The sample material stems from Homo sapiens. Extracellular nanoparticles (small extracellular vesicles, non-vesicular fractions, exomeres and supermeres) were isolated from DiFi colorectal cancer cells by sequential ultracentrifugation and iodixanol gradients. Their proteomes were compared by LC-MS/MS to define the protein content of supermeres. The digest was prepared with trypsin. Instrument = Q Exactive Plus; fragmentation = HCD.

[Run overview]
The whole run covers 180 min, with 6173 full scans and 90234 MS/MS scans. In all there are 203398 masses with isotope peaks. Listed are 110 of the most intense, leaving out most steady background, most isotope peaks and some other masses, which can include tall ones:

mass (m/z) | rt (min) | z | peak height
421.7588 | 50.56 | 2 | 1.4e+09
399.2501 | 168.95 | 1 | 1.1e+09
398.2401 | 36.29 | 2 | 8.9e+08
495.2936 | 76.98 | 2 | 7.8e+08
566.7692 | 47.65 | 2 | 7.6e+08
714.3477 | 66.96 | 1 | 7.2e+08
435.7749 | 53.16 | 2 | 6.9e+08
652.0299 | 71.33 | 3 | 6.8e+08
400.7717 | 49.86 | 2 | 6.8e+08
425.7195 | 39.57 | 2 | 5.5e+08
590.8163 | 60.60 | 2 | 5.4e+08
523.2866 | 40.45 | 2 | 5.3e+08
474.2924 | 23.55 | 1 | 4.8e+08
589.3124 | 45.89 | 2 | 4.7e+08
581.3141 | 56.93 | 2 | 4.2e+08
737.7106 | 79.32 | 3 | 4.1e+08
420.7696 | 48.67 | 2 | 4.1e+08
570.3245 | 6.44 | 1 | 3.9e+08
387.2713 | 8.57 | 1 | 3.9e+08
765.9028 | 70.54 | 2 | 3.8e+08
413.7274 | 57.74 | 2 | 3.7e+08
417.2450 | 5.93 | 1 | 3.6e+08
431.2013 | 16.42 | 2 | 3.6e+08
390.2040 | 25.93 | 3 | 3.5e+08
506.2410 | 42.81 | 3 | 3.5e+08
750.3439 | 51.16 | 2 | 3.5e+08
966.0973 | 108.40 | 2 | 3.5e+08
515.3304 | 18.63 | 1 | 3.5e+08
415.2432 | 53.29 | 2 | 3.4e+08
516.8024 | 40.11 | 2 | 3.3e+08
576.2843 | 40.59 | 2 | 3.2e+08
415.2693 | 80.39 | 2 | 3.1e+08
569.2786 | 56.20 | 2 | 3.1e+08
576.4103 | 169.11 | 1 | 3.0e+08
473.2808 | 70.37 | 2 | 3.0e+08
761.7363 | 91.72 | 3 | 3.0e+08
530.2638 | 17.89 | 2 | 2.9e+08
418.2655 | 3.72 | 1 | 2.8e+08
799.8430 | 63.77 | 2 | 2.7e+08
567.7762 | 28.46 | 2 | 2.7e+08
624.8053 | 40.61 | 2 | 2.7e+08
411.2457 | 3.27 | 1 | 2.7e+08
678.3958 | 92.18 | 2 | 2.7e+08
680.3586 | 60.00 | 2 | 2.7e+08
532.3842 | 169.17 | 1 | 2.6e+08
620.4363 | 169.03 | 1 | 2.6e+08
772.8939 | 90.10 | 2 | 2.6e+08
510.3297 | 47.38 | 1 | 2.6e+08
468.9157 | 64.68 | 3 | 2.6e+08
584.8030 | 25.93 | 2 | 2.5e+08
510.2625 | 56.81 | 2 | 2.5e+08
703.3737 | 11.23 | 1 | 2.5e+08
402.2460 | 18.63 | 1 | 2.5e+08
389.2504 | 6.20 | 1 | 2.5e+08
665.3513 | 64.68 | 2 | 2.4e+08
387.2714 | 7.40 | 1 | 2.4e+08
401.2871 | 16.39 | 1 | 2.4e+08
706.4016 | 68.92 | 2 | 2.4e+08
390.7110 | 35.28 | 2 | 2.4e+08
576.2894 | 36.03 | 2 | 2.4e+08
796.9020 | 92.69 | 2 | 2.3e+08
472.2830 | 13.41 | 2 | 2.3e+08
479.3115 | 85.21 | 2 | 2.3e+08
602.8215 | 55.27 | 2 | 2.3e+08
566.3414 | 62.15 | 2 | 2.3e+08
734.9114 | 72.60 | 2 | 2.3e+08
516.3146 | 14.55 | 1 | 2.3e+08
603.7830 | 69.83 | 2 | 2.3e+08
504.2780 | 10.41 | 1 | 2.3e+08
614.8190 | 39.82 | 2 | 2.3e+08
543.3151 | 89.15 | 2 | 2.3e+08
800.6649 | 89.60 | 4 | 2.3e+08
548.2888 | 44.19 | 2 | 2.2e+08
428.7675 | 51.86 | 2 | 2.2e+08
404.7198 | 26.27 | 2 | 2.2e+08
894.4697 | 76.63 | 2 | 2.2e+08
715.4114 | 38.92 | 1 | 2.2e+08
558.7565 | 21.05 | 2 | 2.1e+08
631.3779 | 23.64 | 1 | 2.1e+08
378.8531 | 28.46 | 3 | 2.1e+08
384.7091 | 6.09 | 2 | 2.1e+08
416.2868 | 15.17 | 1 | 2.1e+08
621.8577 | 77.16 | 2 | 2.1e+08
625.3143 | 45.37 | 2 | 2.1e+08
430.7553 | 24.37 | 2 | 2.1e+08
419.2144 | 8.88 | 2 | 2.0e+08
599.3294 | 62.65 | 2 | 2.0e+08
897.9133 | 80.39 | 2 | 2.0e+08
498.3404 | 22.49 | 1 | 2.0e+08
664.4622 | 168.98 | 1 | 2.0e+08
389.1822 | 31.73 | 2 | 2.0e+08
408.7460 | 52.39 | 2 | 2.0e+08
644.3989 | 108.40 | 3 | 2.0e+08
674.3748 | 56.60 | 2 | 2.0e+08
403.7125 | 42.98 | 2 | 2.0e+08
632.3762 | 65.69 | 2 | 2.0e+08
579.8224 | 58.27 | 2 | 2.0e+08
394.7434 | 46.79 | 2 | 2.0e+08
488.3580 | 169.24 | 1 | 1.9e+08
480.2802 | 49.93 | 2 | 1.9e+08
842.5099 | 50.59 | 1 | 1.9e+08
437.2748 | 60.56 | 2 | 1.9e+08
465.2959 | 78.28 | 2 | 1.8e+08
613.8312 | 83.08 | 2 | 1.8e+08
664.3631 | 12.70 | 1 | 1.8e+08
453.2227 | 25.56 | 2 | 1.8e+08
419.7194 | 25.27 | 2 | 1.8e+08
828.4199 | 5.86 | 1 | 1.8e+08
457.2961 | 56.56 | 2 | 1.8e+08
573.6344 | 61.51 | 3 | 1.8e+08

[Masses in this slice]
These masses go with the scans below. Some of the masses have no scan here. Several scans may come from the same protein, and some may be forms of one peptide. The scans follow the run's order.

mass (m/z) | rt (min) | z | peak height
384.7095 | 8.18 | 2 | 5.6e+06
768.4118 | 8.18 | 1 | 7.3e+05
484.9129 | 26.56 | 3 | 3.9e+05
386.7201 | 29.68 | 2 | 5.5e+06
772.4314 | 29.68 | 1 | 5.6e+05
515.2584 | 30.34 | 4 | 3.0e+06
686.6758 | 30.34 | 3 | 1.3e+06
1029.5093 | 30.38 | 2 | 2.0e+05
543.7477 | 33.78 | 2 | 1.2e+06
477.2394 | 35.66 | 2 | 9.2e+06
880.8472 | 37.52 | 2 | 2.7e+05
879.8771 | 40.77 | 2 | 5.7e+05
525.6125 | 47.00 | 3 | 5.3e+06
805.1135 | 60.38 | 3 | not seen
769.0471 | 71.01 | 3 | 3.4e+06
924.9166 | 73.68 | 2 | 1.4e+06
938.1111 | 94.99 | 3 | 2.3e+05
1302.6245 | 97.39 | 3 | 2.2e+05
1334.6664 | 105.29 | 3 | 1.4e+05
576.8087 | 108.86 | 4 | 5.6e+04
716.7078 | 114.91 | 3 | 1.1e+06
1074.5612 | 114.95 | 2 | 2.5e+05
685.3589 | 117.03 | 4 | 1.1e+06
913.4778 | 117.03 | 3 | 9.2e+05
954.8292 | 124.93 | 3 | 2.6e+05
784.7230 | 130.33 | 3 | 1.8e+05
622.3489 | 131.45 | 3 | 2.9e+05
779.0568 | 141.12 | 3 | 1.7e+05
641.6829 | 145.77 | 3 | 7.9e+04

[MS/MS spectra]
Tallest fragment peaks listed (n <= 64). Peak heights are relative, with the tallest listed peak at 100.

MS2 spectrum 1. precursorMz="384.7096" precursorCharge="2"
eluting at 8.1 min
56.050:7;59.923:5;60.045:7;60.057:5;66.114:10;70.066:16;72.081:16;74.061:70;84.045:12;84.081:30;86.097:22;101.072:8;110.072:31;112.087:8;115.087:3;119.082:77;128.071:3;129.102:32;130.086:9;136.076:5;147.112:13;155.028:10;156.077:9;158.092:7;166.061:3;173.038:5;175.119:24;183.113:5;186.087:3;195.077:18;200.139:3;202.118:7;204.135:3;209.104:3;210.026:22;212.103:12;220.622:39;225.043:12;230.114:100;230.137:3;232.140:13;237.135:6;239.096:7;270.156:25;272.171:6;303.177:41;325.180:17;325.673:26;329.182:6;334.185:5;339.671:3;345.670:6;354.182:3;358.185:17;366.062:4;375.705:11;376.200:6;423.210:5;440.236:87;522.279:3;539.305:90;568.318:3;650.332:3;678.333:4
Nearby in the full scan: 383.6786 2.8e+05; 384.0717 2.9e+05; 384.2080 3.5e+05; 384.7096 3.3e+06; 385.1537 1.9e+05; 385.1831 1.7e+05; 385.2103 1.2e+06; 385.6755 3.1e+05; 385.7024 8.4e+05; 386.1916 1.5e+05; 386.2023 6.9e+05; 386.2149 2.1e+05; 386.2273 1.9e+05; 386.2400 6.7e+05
Putative peptide: TQVHAGR
Reliability: confident, 99%
Annotated peaks: 175.119 = y1, 232.140 = y2, 303.177 = y3, 440.236 = y4, 220.622 = y4^2, 539.305 = y5, 270.156 = y5^2, 334.185 = y6^2, 230.114 = b2, 329.182 = b3, 158.092 = y1-NH3, 423.210 = y4-NH3, 522.279 = y5-NH3, 650.332 = y6-NH3, 325.673 = y6-NH3^2, 212.103 = b2-H2O, 74.061 = a1, 202.118 = a2, 375.705 = p-H2O^2, 376.200 = p-NH3^2, 209.104 = int HA, 237.135 = int VH, 72.081 = imm V, 84.045 = imm Q-NH3, 101.072 = imm Q, 110.072 = imm H, 112.087 = imm R-NH3

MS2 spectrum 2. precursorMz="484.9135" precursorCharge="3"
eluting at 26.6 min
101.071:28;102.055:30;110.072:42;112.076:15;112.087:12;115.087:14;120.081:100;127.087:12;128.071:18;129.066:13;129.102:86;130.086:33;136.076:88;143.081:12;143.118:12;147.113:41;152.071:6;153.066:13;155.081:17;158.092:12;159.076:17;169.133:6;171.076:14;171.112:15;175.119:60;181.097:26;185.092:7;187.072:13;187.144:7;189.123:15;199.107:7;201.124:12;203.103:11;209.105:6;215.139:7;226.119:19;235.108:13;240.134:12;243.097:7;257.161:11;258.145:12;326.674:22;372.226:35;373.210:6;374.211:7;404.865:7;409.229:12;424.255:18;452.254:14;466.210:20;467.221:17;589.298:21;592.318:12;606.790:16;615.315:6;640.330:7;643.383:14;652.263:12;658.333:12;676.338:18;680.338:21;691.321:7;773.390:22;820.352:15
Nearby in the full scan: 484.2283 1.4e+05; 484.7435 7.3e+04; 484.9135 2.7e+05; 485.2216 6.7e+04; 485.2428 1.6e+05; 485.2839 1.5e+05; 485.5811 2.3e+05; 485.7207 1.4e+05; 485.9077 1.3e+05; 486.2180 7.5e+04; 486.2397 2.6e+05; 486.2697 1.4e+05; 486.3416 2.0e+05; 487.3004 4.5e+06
Putative peptide: (+26)-EDGRPVPSGTQQR
Reliability: unlikely, 35%
Annotated peaks: 175.119 = y1, 676.338 = y6, 773.390 = y7, 680.338 = b6, 158.092 = y1-NH3, 658.333 = y6-H2O, 640.330 = y12-H2O^2, 466.210 = b4-H2O, 128.071 = a1, 243.097 = a2, 101.071 = imm Q, 102.055 = imm E, 112.087 = imm R-NH3

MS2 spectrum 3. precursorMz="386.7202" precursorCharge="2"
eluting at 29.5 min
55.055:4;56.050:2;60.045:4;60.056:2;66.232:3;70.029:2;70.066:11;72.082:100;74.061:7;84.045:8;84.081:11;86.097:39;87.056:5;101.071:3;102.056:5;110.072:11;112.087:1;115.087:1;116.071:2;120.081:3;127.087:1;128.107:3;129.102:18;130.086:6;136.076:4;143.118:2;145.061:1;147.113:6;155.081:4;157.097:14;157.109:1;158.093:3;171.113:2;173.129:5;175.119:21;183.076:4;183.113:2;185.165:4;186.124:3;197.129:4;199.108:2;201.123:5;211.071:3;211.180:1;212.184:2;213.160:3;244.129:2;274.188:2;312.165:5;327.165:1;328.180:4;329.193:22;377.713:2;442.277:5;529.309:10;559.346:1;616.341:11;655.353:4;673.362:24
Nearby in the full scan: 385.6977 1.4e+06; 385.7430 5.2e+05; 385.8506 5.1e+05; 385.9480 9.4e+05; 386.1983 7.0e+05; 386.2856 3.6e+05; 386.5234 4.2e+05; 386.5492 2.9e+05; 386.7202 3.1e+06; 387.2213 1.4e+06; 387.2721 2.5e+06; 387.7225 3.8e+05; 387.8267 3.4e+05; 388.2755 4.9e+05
Putative peptide: VGSSLPGR
Reliability: confident, 99%
Annotated peaks: 175.119 = y1, 329.193 = y3, 442.277 = y4, 529.309 = y5, 616.341 = y6, 673.362 = y7, 157.097 = b2, 244.129 = b3, 157.109 = y1-H2O, 158.093 = y1-NH3, 312.165 = y3-NH3, 655.353 = y7-H2O, 328.180 = y7-H2O^2, 129.102 = a2, 377.713 = p-H2O^2, 127.087 = int PG-CO, 145.061 = int GS, 155.081 = int PG, 173.129 = int SL-CO, 183.113 = int SL-H2O, 201.123 = int SL, 60.045 = imm S, 70.066 = imm P, 72.082 = imm V, 86.097 = imm L/I, 112.087 = imm R-NH3

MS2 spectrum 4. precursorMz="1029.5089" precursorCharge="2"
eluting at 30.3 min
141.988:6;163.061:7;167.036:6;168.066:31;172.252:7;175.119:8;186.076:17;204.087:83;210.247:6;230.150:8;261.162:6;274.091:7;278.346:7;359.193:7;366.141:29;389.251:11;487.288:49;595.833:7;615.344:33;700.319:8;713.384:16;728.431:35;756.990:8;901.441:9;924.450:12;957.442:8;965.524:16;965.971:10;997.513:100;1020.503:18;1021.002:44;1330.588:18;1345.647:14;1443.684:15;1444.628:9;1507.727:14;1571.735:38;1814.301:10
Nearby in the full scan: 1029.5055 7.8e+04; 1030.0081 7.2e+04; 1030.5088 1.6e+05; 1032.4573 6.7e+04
Putative peptide: KETKPEPM(ox)EEDLPENKK
Reliability: probable, 90%
Annotated peaks: 389.251 = y3, 615.344 = y5, 728.431 = y6, 1345.647 = y11, 1571.735 = y13, 359.193 = b3, 487.288 = b4, 713.384 = b6, 1330.588 = b11, 1443.684 = b12, 1507.727 = y13-CH4SO, 230.150 = a2, 997.513 = p-CH4SO^2, 1020.503 = p-H2O^2, 1021.002 = p-NH3^2

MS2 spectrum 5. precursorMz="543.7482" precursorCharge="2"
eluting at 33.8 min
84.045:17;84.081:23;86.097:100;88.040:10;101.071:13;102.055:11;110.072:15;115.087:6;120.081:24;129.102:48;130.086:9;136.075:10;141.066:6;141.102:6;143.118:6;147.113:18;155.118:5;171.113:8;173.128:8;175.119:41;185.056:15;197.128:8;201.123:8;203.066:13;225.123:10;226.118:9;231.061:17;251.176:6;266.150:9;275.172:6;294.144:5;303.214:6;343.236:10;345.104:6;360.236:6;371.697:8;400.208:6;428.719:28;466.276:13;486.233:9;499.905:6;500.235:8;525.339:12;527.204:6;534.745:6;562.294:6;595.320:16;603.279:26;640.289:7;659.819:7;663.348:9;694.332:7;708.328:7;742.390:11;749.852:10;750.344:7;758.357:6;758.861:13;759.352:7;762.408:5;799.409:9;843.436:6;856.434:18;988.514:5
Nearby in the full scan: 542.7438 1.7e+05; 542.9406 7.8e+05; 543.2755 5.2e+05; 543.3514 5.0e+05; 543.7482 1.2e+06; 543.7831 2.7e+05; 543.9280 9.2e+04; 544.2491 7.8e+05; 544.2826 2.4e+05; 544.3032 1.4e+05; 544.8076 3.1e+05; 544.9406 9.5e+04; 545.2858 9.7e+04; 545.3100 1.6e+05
Putative peptide: DDGGFEYKR
Reliability: confident, 99%
Annotated peaks: 175.119 = y1, 303.214 = y2, 466.276 = y3, 595.320 = y4, 742.390 = y5, 371.697 = y5^2, 799.409 = y6, 400.208 = y6^2, 856.434 = y7, 428.719 = y7^2, 486.233 = y8^2, 231.061 = b2, 345.104 = b4, 88.040 = a1, 203.066 = a2, 534.745 = p-H2O^2, 84.045 = imm E-H2O, 84.081 = imm K-NH3, 102.055 = imm E, 120.081 = imm F, 136.075 = imm Y

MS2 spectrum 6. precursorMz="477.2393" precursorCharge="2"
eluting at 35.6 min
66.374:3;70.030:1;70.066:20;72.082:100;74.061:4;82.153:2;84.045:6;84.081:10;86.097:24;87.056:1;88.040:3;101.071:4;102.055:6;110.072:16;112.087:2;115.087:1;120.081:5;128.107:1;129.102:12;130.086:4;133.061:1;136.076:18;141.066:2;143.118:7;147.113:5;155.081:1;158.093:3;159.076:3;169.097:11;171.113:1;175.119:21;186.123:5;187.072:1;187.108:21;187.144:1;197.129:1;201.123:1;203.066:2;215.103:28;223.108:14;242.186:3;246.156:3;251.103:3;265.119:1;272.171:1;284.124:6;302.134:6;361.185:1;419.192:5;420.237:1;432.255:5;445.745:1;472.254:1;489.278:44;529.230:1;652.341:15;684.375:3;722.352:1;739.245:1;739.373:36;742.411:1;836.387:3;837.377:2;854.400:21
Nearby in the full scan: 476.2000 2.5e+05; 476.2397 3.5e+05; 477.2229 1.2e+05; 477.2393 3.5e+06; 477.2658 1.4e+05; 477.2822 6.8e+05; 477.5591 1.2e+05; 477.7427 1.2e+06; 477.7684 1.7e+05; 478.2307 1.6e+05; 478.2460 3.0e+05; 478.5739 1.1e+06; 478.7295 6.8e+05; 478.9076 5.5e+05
Putative peptide: VDSYGGSLR
Reliability: confident, 99%
Annotated peaks: 175.119 = y1, 432.255 = y4, 489.278 = y5, 652.341 = y6, 739.373 = y7, 854.400 = y8, 215.103 = b2, 302.134 = b3, 158.093 = y1-NH3, 472.254 = y5-NH3, 722.352 = y7-NH3, 361.185 = y7-H2O^2, 836.387 = y8-H2O, 837.377 = y8-NH3, 419.192 = y8-NH3^2, 284.124 = b3-H2O, 187.108 = a2, 201.123 = int SL, 203.066 = int DS, 223.108 = int SY-CO, 251.103 = int SY, 72.082 = imm V, 86.097 = imm L/I, 88.040 = imm D, 112.087 = imm R-NH3, 136.076 = imm Y

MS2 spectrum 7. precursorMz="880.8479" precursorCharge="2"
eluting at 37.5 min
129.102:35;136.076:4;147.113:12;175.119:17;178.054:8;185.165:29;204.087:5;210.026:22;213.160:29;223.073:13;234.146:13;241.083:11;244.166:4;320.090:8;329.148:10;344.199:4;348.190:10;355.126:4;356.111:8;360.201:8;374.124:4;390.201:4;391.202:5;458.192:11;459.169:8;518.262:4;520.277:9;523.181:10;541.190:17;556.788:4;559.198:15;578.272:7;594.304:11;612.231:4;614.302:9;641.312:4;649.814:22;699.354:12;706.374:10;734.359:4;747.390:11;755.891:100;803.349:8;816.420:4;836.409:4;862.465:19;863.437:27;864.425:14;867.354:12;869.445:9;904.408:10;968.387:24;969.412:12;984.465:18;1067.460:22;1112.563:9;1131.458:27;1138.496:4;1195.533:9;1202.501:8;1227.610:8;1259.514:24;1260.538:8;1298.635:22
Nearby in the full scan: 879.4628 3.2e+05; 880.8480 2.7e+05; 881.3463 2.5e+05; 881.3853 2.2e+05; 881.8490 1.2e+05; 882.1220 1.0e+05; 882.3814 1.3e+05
Putative peptide: (ac)-ESDQGAYTC(cam)EAM(ox)NAR
Reliability: likely, 80%
Annotated peaks: 175.119 = y1, 360.201 = y3, 578.272 = y5, 867.354 = y7, 968.387 = y8, 1131.458 = y9, 1202.501 = y10, 1259.514 = y11, 374.124 = b3, 559.198 = b5, 803.349 = y7-CH4SO, 1067.460 = y9-CH4SO, 1138.496 = y10-CH4SO, 241.083 = b2-H2O, 356.111 = b3-H2O, 541.190 = b5-H2O, 612.231 = b6-H2O, 136.076 = imm Y

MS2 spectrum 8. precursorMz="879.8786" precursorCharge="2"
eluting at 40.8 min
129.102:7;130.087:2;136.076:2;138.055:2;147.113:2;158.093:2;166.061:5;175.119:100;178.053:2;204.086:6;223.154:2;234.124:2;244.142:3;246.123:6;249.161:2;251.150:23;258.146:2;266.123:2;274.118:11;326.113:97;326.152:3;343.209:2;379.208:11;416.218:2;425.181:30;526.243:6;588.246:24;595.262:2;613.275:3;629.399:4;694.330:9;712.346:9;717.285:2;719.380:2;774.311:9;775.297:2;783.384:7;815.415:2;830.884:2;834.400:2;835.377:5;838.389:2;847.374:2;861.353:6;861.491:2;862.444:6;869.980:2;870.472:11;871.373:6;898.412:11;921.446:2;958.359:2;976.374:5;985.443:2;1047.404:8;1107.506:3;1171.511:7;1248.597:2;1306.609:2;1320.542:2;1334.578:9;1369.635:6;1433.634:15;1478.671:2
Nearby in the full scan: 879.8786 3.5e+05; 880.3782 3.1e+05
Putative peptide: LHQM(ox)SVADSGEYVC(triox)R
Reliability: probable, 90%
Annotated peaks: 175.119 = y1, 326.113 = y2, 425.181 = y3, 588.246 = y4, 717.285 = y5, 774.311 = y6, 861.353 = y7, 976.374 = y8, 1047.404 = y9, 251.150 = b2, 379.208 = b3, 526.243 = b4, 613.275 = b5, 712.346 = b6, 783.384 = b7, 898.412 = b8, 985.443 = b9, 1171.511 = b11, 1334.578 = b12, 1433.634 = b13, 158.093 = y1-NH3, 958.359 = y8-H2O, 595.262 = b5-H2O, 694.330 = b6-H2O, 719.380 = b7-CH4SO, 921.446 = b9-CH4SO, 1107.506 = b11-CH4SO, 1369.635 = b13-CH4SO, 223.154 = a2, 871.373 = p-NH3^2, 258.146 = int SVA, 266.123 = int HQ, 136.076 = imm Y

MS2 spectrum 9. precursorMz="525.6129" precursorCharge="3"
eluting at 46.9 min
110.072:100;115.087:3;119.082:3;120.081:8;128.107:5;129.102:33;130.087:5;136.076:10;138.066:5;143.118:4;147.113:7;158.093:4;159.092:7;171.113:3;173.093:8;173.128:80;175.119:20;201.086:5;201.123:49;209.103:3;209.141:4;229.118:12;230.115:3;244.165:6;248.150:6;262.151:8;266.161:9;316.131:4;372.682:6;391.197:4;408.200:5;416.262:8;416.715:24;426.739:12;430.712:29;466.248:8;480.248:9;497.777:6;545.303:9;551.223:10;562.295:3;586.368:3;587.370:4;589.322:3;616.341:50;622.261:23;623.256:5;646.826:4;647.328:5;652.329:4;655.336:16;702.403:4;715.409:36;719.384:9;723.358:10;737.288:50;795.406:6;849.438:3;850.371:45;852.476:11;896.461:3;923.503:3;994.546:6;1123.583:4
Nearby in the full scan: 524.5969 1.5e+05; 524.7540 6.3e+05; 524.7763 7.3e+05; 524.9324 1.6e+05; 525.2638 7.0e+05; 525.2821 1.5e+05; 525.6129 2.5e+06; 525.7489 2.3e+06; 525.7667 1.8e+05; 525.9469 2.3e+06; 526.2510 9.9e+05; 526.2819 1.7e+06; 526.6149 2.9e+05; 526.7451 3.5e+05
Putative peptide: VKVGMTVHC(cam)RIM(ox)K
Reliability: possible, 55%
Annotated peaks: 147.113 = y1, 723.358 = y5, 430.712 = y6^2, 480.248 = y7^2, 616.341 = b6, 715.409 = b7, 852.476 = b8, 426.739 = b8^2, 129.102 = y1-H2O, 130.087 = y1-NH3, 110.072 = imm H
Likely interfering peptide: SLLDAC(cam)ESR (2+), giving 175.119 = y1, 201.123 = b2, 262.151 = y2, 551.223 = y4, 622.261 = y5, 737.288 = y6, 850.371 = y7

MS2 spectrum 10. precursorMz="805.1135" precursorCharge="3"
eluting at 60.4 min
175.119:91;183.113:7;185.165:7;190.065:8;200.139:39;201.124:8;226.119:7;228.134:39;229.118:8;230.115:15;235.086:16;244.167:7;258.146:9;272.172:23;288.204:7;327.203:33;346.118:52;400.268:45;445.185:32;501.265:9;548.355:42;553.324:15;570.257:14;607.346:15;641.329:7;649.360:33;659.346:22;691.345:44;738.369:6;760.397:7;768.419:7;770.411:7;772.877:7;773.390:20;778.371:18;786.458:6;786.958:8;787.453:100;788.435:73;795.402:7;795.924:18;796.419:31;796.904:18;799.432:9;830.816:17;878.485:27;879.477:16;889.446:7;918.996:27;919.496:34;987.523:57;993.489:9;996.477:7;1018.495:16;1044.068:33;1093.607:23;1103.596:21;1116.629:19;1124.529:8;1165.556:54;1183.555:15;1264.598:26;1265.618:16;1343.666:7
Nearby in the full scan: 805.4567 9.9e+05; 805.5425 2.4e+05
Putative peptide: NLVLHSARPGAPPPQPLDLQHR
Reliability: probable, 90%
Annotated peaks: 175.119 = y1, 553.324 = y4, 878.485 = y7, 1103.596 = y9, 649.360 = y11^2, 918.996 = y17^2, 987.523 = y18^2, 1044.068 = y19^2, 1093.607 = y20^2, 228.134 = b2, 327.203 = b3, 1116.629 = b11, 607.346 = b12^2, 200.139 = a2, 799.432 = p-NH3^3, 226.119 = int PGA, 919.496 = y17^2 13C

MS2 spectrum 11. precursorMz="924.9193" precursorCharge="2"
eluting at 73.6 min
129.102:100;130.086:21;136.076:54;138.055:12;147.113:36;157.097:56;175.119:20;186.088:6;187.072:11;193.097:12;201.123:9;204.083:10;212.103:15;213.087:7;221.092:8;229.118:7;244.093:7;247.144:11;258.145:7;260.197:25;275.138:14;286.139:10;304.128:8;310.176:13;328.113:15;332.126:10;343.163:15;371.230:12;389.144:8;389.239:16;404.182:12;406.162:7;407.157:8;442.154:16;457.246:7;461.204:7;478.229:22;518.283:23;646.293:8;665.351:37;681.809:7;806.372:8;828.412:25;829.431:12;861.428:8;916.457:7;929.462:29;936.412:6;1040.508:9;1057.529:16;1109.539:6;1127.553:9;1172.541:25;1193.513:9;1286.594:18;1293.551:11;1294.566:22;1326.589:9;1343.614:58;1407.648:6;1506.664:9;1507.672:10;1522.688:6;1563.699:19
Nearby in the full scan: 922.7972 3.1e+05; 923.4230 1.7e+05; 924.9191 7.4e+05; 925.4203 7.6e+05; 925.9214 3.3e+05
Putative peptide: GVEGYGNDQTYFEEIK
Reliability: confident, 99%
Annotated peaks: 147.113 = y1, 260.197 = y2, 389.239 = y3, 518.283 = y4, 665.351 = y5, 828.412 = y6, 929.462 = y7, 1057.529 = y8, 1172.541 = y9, 1286.594 = y10, 1343.614 = y11, 1506.664 = y12, 1563.699 = y13, 157.097 = b2, 286.139 = b3, 343.163 = b4, 130.086 = y1-NH3, 371.230 = y3-H2O, 1326.589 = y11-NH3, 129.102 = a2, 258.145 = a3, 187.072 = int EG, 193.097 = int GY-CO, 201.123 = int VE-CO, 221.092 = int GY, 229.118 = int VE, 244.093 = int DQ, 406.162 = int FEE, 407.157 = int EGYG, 136.076 = imm Y, 1507.672 = y12 13C

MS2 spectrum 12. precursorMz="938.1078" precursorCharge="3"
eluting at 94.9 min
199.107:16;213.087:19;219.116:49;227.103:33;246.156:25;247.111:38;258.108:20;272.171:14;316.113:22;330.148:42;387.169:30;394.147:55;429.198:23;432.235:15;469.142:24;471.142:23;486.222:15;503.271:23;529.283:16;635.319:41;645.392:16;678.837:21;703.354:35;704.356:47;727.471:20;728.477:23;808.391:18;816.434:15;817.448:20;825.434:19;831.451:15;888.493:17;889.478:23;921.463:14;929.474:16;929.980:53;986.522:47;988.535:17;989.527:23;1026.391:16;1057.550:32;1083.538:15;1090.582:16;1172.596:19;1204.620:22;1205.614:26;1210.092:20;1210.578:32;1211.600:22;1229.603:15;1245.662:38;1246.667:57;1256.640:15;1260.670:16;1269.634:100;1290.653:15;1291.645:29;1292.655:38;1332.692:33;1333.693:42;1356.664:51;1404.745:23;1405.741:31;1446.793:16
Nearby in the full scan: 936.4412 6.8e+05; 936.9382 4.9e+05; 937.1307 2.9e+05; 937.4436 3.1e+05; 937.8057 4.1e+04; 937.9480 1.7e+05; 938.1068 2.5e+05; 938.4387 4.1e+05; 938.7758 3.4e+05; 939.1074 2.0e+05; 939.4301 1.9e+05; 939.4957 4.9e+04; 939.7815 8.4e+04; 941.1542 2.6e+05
Putative peptide: MVM(diox)PSWFDLM(ox)GLSPDAPEDEAGIKK
Reliability: unlikely, 30%
Lower-ranked matches: M(diox)VMPSWFDLM(ox)GLSPDAPEDEAGIKK, unlikely, 10%
Annotated peaks for the first candidate: 645.392 = y6, 889.478 = y8, 986.522 = y9, 1057.550 = y10, 529.283 = y10^2, 1172.596 = y11, 1269.634 = y12, 635.319 = y12^2, 1356.664 = y13, 678.837 = y13^2, 1210.092 = y22^2, 394.147 = b3, 1026.391 = b8, 258.108 = int EAG, 316.113 = int DEA

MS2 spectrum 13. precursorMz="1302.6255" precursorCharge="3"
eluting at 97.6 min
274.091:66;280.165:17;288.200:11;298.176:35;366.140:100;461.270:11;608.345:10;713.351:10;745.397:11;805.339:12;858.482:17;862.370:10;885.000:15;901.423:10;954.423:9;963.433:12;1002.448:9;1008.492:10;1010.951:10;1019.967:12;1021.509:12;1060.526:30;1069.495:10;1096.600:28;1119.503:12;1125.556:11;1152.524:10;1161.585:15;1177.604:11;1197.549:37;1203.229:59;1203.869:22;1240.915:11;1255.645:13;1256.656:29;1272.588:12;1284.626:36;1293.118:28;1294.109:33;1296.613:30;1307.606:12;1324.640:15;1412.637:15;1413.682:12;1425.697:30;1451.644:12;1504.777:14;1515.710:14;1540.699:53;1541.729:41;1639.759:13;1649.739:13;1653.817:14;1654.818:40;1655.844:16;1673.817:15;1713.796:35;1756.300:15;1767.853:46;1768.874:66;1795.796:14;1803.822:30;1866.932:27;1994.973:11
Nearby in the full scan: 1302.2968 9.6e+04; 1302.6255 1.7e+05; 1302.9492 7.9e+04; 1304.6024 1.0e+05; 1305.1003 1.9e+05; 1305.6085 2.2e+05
Putative peptide: SPLPPEEEAKDEEEDQTLVNLDTYTSDLHFQVSK selected as M+2
Reliability: probable, 90%
Annotated peaks: 461.270 = y4, 608.345 = y5, 745.397 = y6, 858.482 = y7, 1060.526 = y9, 1161.585 = y10, 1324.640 = y11, 1425.697 = y12, 713.351 = y12^2, 1540.699 = y13, 1653.817 = y14, 1767.853 = y15, 1866.932 = y16, 1803.822 = y31^2, 298.176 = b3, 1451.644 = b13, 1307.606 = y11-NH3, 280.165 = b3-H2O, 1010.951 = b18-NH3^2, 1639.759 = b29-H2O^2, 1713.796 = b30-NH3^2, 1654.818 = y14 13C

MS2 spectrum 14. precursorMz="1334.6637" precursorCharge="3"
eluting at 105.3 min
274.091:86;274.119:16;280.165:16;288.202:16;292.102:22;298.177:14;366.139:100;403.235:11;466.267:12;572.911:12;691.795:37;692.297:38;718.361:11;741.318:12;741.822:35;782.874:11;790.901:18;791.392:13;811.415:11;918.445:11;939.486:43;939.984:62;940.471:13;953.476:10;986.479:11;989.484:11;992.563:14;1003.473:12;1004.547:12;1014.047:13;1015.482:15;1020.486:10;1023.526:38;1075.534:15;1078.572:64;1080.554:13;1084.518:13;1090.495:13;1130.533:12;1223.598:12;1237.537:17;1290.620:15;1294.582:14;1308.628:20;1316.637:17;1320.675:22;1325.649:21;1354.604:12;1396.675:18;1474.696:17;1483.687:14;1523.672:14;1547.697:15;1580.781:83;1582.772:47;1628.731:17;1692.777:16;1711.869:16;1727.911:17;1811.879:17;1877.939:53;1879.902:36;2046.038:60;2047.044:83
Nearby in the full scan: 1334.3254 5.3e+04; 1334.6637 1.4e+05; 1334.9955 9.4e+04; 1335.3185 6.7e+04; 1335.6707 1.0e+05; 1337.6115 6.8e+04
Putative peptide: VTVQM(ox)EPSDSYEVLSC(cam)IPAPSLPYNQPGIC(cam)YTLVR selected as M+2
Reliability: possible, 55%
Annotated peaks: 811.415 = y6, 1078.572 = y9, 1320.675 = y11, 1580.781 = y13, 790.901 = y13^2, 1877.939 = y16, 939.486 = y16^2, 2046.038 = y18, 1023.526 = y18^2, 280.165 = int PSL-H2O, 298.177 = int PSL, 466.267 = int PAPSL, 939.984 = y16^2 13C, 2047.044 = y18 13C

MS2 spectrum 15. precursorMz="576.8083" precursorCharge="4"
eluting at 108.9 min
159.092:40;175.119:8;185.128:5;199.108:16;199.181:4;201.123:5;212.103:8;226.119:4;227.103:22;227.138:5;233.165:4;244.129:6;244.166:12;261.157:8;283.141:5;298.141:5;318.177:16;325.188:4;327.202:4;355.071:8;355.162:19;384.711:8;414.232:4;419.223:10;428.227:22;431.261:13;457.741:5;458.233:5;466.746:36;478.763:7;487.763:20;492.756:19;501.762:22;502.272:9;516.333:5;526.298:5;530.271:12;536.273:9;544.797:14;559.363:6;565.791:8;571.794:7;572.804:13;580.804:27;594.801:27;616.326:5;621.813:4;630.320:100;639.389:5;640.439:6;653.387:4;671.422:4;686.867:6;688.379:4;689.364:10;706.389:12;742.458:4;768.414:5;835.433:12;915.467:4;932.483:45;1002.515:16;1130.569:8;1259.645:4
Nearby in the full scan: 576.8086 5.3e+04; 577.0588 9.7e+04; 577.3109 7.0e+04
Putative peptide: RFLVHDSFWALPEQFLGNK
Reliability: confident, 99%
Annotated peaks: 261.157 = y2, 318.177 = y3, 431.261 = y4, 706.389 = y6, 835.433 = y7, 932.483 = y8, 466.746 = y8^2, 516.333 = b4, 653.387 = b5, 327.202 = b5^2, 768.414 = b6, 384.711 = b6^2, 428.227 = b7^2, 1002.515 = b8, 501.762 = b8^2, 594.801 = b9^2, 630.320 = b10^2, 686.867 = b11^2, 244.129 = y2-NH3, 414.232 = y4-NH3, 689.364 = y6-NH3, 457.741 = y8-H2O^2, 458.233 = y8-NH3^2, 419.223 = b7-H2O^2, 492.756 = b8-H2O^2, 621.813 = b10-NH3^2, 185.128 = int AL, 199.108 = int PE-CO, 227.103 = int PE, 355.162 = int PEQ, 159.092 = imm W

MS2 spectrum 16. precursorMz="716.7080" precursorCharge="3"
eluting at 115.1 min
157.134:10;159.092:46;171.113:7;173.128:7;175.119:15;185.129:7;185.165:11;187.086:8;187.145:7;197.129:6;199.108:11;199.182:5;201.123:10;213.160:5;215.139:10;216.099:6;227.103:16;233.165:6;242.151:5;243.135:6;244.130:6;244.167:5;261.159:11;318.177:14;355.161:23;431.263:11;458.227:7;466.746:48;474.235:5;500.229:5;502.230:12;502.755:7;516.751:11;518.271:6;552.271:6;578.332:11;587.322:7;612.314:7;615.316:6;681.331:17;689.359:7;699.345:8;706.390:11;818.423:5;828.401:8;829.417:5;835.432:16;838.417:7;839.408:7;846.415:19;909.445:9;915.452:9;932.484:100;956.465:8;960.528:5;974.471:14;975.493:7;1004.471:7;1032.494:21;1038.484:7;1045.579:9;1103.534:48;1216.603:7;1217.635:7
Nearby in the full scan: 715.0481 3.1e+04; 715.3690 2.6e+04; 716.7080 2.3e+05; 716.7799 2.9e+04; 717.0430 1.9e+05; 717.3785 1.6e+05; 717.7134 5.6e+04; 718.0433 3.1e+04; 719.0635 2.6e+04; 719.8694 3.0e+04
Relative to scan 15, this peptide measures about 156.10 Da lighter. Shared peaks include scan 15's y3, y4, y6, y7, y8 and y8^2. Shifted by that mass, divided by the ion's charge: scan 15's b6 to 612.314 (b5 here), b8 to 846.415 (b7 here), b9^2 to 516.751 (b8^2 here), b10^2 to 552.271 (b9^2 here).
Putative peptide: FLVHDSFWALPEQFLGNK
Reliability: confident, 99%
Annotated peaks: 318.177 = y3, 431.263 = y4, 578.332 = y5, 706.390 = y6, 835.432 = y7, 932.484 = y8, 466.746 = y8^2, 1045.579 = y9, 261.159 = b2, 612.314 = b5, 699.345 = b6, 846.415 = b7, 1032.494 = b8, 516.751 = b8^2, 1103.534 = b9, 552.271 = b9^2, 1216.603 = b10, 244.130 = y2-NH3, 689.359 = y6-NH3, 915.452 = y8-NH3, 458.227 = y8-NH3^2, 681.331 = b6-H2O, 828.401 = b7-H2O, 233.165 = a2, 818.423 = a7, 157.134 = int AL-CO, 171.113 = int LG, 185.129 = int AL, 185.165 = int LV-CO, 199.108 = int PE-CO, 213.160 = int LV, 227.103 = int PE, 355.161 = int PEQ, 502.230 = int PEQF, 615.316 = int PEQFL, 159.092 = imm W

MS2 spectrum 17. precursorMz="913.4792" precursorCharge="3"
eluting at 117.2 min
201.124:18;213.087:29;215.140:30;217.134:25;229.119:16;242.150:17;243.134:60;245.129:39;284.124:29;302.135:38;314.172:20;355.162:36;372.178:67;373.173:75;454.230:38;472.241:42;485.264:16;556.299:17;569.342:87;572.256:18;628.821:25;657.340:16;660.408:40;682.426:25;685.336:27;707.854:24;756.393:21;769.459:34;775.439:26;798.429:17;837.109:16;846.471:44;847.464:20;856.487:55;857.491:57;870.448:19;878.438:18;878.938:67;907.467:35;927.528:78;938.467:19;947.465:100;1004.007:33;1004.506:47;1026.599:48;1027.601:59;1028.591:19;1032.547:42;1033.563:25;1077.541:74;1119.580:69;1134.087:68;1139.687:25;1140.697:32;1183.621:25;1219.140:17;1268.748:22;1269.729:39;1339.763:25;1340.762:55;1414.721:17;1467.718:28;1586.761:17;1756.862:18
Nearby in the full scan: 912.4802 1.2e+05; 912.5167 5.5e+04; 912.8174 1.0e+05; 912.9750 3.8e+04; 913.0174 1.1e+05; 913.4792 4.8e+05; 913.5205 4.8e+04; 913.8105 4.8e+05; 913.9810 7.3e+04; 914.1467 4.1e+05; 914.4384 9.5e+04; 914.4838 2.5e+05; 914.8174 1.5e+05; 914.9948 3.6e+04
Putative peptide: ETAAVIFLHGLGDTGHSWADALSTIR
Reliability: probable, 90%
Annotated peaks: 660.408 = y6, 775.439 = y7, 846.471 = y8, 1032.547 = y9, 1119.580 = y10, 628.821 = y11^2, 657.340 = y12^2, 1414.721 = y13, 707.854 = y13^2, 1586.761 = y15, 1756.862 = y17, 878.938 = y17^2, 947.465 = y18^2, 1004.007 = y19^2, 1077.541 = y20^2, 1134.087 = y21^2, 1183.621 = y22^2, 1219.140 = y23^2, 302.135 = b3, 373.173 = b4, 472.241 = b5, 938.467 = y18-H2O^2, 213.087 = b2-H2O, 284.124 = b3-H2O, 355.162 = b4-H2O, 454.230 = b5-H2O, 907.467 = p-H2O^3, 201.124 = int LS, 215.140 = int TI, 242.150 = int AAV, 1004.506 = y19^2 13C

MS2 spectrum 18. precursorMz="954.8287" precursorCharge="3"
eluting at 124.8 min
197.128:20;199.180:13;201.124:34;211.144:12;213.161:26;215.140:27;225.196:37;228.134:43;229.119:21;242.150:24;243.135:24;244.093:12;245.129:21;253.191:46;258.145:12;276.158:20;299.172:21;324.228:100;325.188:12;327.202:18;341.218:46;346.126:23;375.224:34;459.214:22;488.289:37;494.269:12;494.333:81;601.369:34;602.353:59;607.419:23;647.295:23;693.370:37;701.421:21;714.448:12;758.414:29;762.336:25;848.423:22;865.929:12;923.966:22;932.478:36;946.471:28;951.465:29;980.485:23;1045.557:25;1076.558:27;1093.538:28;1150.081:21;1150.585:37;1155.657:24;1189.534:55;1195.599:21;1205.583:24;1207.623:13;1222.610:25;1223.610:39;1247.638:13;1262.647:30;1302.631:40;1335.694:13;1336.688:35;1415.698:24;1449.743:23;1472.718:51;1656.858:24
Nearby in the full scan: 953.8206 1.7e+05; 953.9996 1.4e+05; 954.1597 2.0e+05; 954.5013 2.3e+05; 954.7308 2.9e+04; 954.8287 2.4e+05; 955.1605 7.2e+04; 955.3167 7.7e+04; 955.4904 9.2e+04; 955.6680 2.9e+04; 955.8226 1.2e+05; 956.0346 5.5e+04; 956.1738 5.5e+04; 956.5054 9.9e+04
Putative peptide: LVQFLLMNPANDGGQWDM(ox)LVNIVEK selected as M+2
Reliability: probable, 90%
Lower-ranked matches: LVQFLLMN(deam)PANDGGQWDM(ox)LVNIVEK selected as M+1, unlikely, 5%
Annotated peaks for the first candidate: 276.158 = y2, 375.224 = y3, 602.353 = y5, 701.421 = y6, 1076.558 = y9, 1262.647 = y10, 951.465 = y17^2, 213.161 = b2, 341.218 = b3, 488.289 = b4, 601.369 = b5, 714.448 = b6, 258.145 = y2-H2O, 327.202 = int LVN

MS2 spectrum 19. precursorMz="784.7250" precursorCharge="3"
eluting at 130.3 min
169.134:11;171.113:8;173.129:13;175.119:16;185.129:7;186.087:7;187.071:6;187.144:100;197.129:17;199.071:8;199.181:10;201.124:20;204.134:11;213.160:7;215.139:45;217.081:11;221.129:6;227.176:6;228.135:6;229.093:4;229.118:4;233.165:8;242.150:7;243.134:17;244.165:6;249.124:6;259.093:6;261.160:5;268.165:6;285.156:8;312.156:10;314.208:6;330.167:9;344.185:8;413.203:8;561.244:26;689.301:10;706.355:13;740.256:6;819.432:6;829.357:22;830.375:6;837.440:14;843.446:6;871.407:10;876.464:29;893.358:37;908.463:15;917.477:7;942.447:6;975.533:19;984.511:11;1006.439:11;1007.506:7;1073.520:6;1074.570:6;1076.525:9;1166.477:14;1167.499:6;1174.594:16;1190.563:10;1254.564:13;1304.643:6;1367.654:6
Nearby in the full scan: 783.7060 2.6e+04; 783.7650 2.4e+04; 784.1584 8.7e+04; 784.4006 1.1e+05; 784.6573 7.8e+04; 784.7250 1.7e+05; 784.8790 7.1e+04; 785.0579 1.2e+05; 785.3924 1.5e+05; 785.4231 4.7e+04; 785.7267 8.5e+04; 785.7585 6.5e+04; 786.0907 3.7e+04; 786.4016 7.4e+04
Putative peptide: TLEEAVNNIITFLGM(ox)QPC(cam)ER selected as M+1
Reliability: confident, 98%
Annotated peaks: 175.119 = y1, 561.244 = y4, 689.301 = y5, 893.358 = y7, 1006.439 = y8, 1254.564 = y10, 1367.654 = y11, 215.139 = b2, 344.185 = b3, 871.407 = b8, 984.511 = b9, 829.357 = y7-CH4SO, 942.447 = y8-CH4SO, 1190.563 = y10-CH4SO, 197.129 = b2-H2O, 187.144 = a2, 285.156 = int AVN

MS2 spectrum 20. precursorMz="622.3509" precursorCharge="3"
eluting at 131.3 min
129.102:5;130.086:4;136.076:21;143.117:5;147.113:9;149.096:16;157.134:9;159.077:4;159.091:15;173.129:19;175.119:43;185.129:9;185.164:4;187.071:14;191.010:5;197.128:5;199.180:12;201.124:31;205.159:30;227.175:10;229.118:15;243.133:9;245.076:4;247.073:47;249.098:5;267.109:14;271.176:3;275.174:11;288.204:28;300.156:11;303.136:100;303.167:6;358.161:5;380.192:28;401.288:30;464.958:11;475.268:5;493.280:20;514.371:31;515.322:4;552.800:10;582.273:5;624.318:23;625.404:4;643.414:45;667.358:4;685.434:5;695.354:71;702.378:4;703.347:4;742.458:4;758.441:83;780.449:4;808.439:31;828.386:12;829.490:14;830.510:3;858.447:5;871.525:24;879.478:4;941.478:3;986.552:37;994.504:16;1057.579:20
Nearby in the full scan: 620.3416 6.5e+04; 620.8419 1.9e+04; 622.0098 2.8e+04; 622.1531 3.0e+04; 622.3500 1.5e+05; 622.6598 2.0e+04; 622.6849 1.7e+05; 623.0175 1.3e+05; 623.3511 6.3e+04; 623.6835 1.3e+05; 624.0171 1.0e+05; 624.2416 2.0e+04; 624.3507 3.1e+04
Putative peptide: EHLLMALADLDELLIR
Reliability: confident, 99%
Annotated peaks: 175.119 = y1, 288.204 = y2, 401.288 = y3, 514.371 = y4, 643.414 = y5, 758.441 = y6, 871.525 = y7, 986.552 = y8, 1057.579 = y9, 267.109 = b2, 380.192 = b3, 493.280 = b4, 624.318 = b5, 695.354 = b6, 808.439 = b7, 879.478 = b8, 994.504 = b9, 271.176 = y2-NH3, 625.404 = y5-H2O, 249.098 = b2-H2O, 475.268 = b4-H2O, 667.358 = a6, 780.449 = a7, 157.134 = int AL-CO, 159.077 = int AD-CO, 185.129 = int AL, 187.071 = int AD, 199.180 = int LL-CO, 201.124 = int DL-CO, 227.175 = int LL, 229.118 = int DL, 243.133 = int EL, 245.076 = int DE, 300.156 = int LAD, 358.161 = int LDE

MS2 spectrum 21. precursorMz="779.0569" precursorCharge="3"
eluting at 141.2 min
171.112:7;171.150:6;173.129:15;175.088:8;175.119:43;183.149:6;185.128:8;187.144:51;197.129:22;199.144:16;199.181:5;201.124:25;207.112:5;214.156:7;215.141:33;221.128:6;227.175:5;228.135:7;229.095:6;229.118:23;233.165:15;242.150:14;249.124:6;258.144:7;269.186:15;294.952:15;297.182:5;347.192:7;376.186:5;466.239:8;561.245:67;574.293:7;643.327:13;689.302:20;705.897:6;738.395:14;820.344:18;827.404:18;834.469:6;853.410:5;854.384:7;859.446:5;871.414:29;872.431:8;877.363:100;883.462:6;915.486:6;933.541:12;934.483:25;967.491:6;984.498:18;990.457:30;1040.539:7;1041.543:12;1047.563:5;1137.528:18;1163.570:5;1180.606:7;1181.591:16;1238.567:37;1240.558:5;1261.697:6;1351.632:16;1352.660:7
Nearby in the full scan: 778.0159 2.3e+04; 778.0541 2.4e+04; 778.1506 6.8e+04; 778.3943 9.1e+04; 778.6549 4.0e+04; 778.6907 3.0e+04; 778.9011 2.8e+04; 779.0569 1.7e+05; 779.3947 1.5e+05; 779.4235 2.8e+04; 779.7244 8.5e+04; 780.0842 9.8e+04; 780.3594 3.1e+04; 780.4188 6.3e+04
Putative peptide: TLEEAVNNIITFLGMQPC(cam)ER
Reliability: confident, 99%
Annotated peaks: 175.119 = y1, 561.245 = y4, 689.302 = y5, 820.344 = y6, 877.363 = y7, 990.457 = y8, 1137.528 = y9, 1238.567 = y10, 215.141 = b2, 643.327 = b6, 871.414 = b8, 984.498 = b9, 197.129 = b2-H2O, 853.410 = b8-H2O, 854.384 = b8-NH3, 1180.606 = b11-H2O, 1181.591 = b11-NH3, 187.144 = a2, 171.112 = int AV, 199.181 = int II-CO, 221.128 = int TF-CO, 227.175 = int II, 228.135 = int NI, 229.095 = int NN, 249.124 = int TF

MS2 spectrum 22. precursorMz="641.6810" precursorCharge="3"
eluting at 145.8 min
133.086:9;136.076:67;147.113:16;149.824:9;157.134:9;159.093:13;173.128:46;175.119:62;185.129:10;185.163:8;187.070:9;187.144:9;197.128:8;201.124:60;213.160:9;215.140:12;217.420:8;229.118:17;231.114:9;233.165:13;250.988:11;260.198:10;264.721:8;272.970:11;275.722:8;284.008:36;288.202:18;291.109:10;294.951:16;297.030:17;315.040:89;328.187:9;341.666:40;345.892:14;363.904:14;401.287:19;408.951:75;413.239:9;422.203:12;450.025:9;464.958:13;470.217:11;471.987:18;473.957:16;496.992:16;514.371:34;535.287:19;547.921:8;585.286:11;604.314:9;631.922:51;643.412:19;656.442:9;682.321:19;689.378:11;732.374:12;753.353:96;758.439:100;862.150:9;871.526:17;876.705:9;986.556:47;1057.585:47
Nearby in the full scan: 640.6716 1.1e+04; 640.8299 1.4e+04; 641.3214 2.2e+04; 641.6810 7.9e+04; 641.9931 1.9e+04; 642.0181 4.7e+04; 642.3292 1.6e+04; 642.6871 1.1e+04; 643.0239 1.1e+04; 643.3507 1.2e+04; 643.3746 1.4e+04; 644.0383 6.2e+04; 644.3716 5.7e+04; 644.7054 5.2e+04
Compared with scan 20, the neutral mass is about 57.99 Da heavier. Recurring here: that scan's y2, y3, y4, y5, y6, y7, y8 and y9. Shifted by that mass: scan 20's b5 to 682.321, b6 to 753.353.
Putative peptide: (ac)-EHLLM(ox)ALADLDELLIR
Reliability: likely, 80%
Annotated peaks: 175.119 = y1, 288.202 = y2, 401.287 = y3, 514.371 = y4, 643.412 = y5, 758.439 = y6, 871.526 = y7, 986.556 = y8, 1057.585 = y9, 422.203 = b3, 535.287 = b4, 682.321 = b5, 341.666 = b5^2, 753.353 = b6, 291.109 = b2-H2O, 413.239 = int LADL

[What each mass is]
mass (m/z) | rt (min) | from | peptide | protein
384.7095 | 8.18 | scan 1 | TQVHAGR | HSPG2
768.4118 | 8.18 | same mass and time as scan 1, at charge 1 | TQVHAGR | HSPG2
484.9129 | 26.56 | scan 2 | (+26)-EDGRPVPSGTQQR (only a guess) | HSPG2, if the peptide is right
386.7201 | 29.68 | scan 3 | VGSSLPGR | HSPG2
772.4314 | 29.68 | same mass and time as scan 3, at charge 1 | VGSSLPGR | HSPG2
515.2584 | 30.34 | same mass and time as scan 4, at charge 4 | KETKPEPM(ox)EEDLPENKK | STIP1
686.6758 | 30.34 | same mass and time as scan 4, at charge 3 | KETKPEPM(ox)EEDLPENKK | STIP1
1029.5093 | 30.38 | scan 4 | KETKPEPM(ox)EEDLPENKK | STIP1
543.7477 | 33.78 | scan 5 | DDGGFEYKR | COPG2
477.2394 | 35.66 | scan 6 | VDSYGGSLR | HSPG2
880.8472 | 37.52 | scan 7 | (ac)-ESDQGAYTC(cam)EAM(ox)NAR (uncertain) | HSPG2, if the peptide is right
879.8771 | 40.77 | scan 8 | LHQM(ox)SVADSGEYVC(triox)R | HSPG2
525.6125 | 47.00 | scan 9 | VKVGMTVHC(cam)RIM(ox)K (uncertain) | SUPT6H, if the peptide is right
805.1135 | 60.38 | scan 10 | NLVLHSARPGAPPPQPLDLQHR | HSPG2
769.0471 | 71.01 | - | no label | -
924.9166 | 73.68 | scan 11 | GVEGYGNDQTYFEEIK | SUPT6H
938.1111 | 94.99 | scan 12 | MVM(diox)PSWFDLM(ox)GLSPDAPEDEAGIKK (only a guess) | LYPLA2, if the peptide is right
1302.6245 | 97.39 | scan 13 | SPLPPEEEAKDEEEDQTLVNLDTYTSDLHFQVSK selected as M+2 | HNRNPUL2
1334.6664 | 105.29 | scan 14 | VTVQM(ox)EPSDSYEVLSC(cam)IPAPSLPYNQPGIC(cam)YTLVR selected as M+2 (uncertain) | COPG2, if the peptide is right
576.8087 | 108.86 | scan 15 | RFLVHDSFWALPEQFLGNK | HSPG2
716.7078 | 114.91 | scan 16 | FLVHDSFWALPEQFLGNK | HSPG2
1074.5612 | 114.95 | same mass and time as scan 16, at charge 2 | FLVHDSFWALPEQFLGNK | HSPG2
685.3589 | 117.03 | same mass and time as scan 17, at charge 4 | ETAAVIFLHGLGDTGHSWADALSTIR | LYPLA2
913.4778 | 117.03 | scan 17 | ETAAVIFLHGLGDTGHSWADALSTIR | LYPLA2
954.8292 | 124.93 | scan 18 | LVQFLLMNPANDGGQWDM(ox)LVNIVEK selected as M+2 | BLMH
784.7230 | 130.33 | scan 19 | TLEEAVNNIITFLGM(ox)QPC(cam)ER selected as M+1 | COPG2
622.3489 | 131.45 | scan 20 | EHLLMALADLDELLIR | HSPG2
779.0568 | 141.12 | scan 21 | TLEEAVNNIITFLGMQPC(cam)ER | COPG2
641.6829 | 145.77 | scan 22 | (ac)-EHLLM(ox)ALADLDELLIR (uncertain) | HSPG2, if the peptide is right

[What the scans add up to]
- Scans 1, 3, 6, 8, 10, 15, 16 and 20: 8 peptides of Basement membrane-specific heparan sulfate proteoglycan core protein (HSPG2, P98160). These scans cover residues 588-615, 1479-1494, 1965-1971, 2683-2697, 3335-3342 and 4358-4379 of its 4391 residues. Scans 2, 7 and 22 may belong here too.
- Scans 5, 19 and 21: 2 peptides of Coatomer subunit gamma-2 (COPG2, Q9UBF2). These scans cover residues 407-415 and 793-812 of its 871 residues. Scan 14 may belong here too.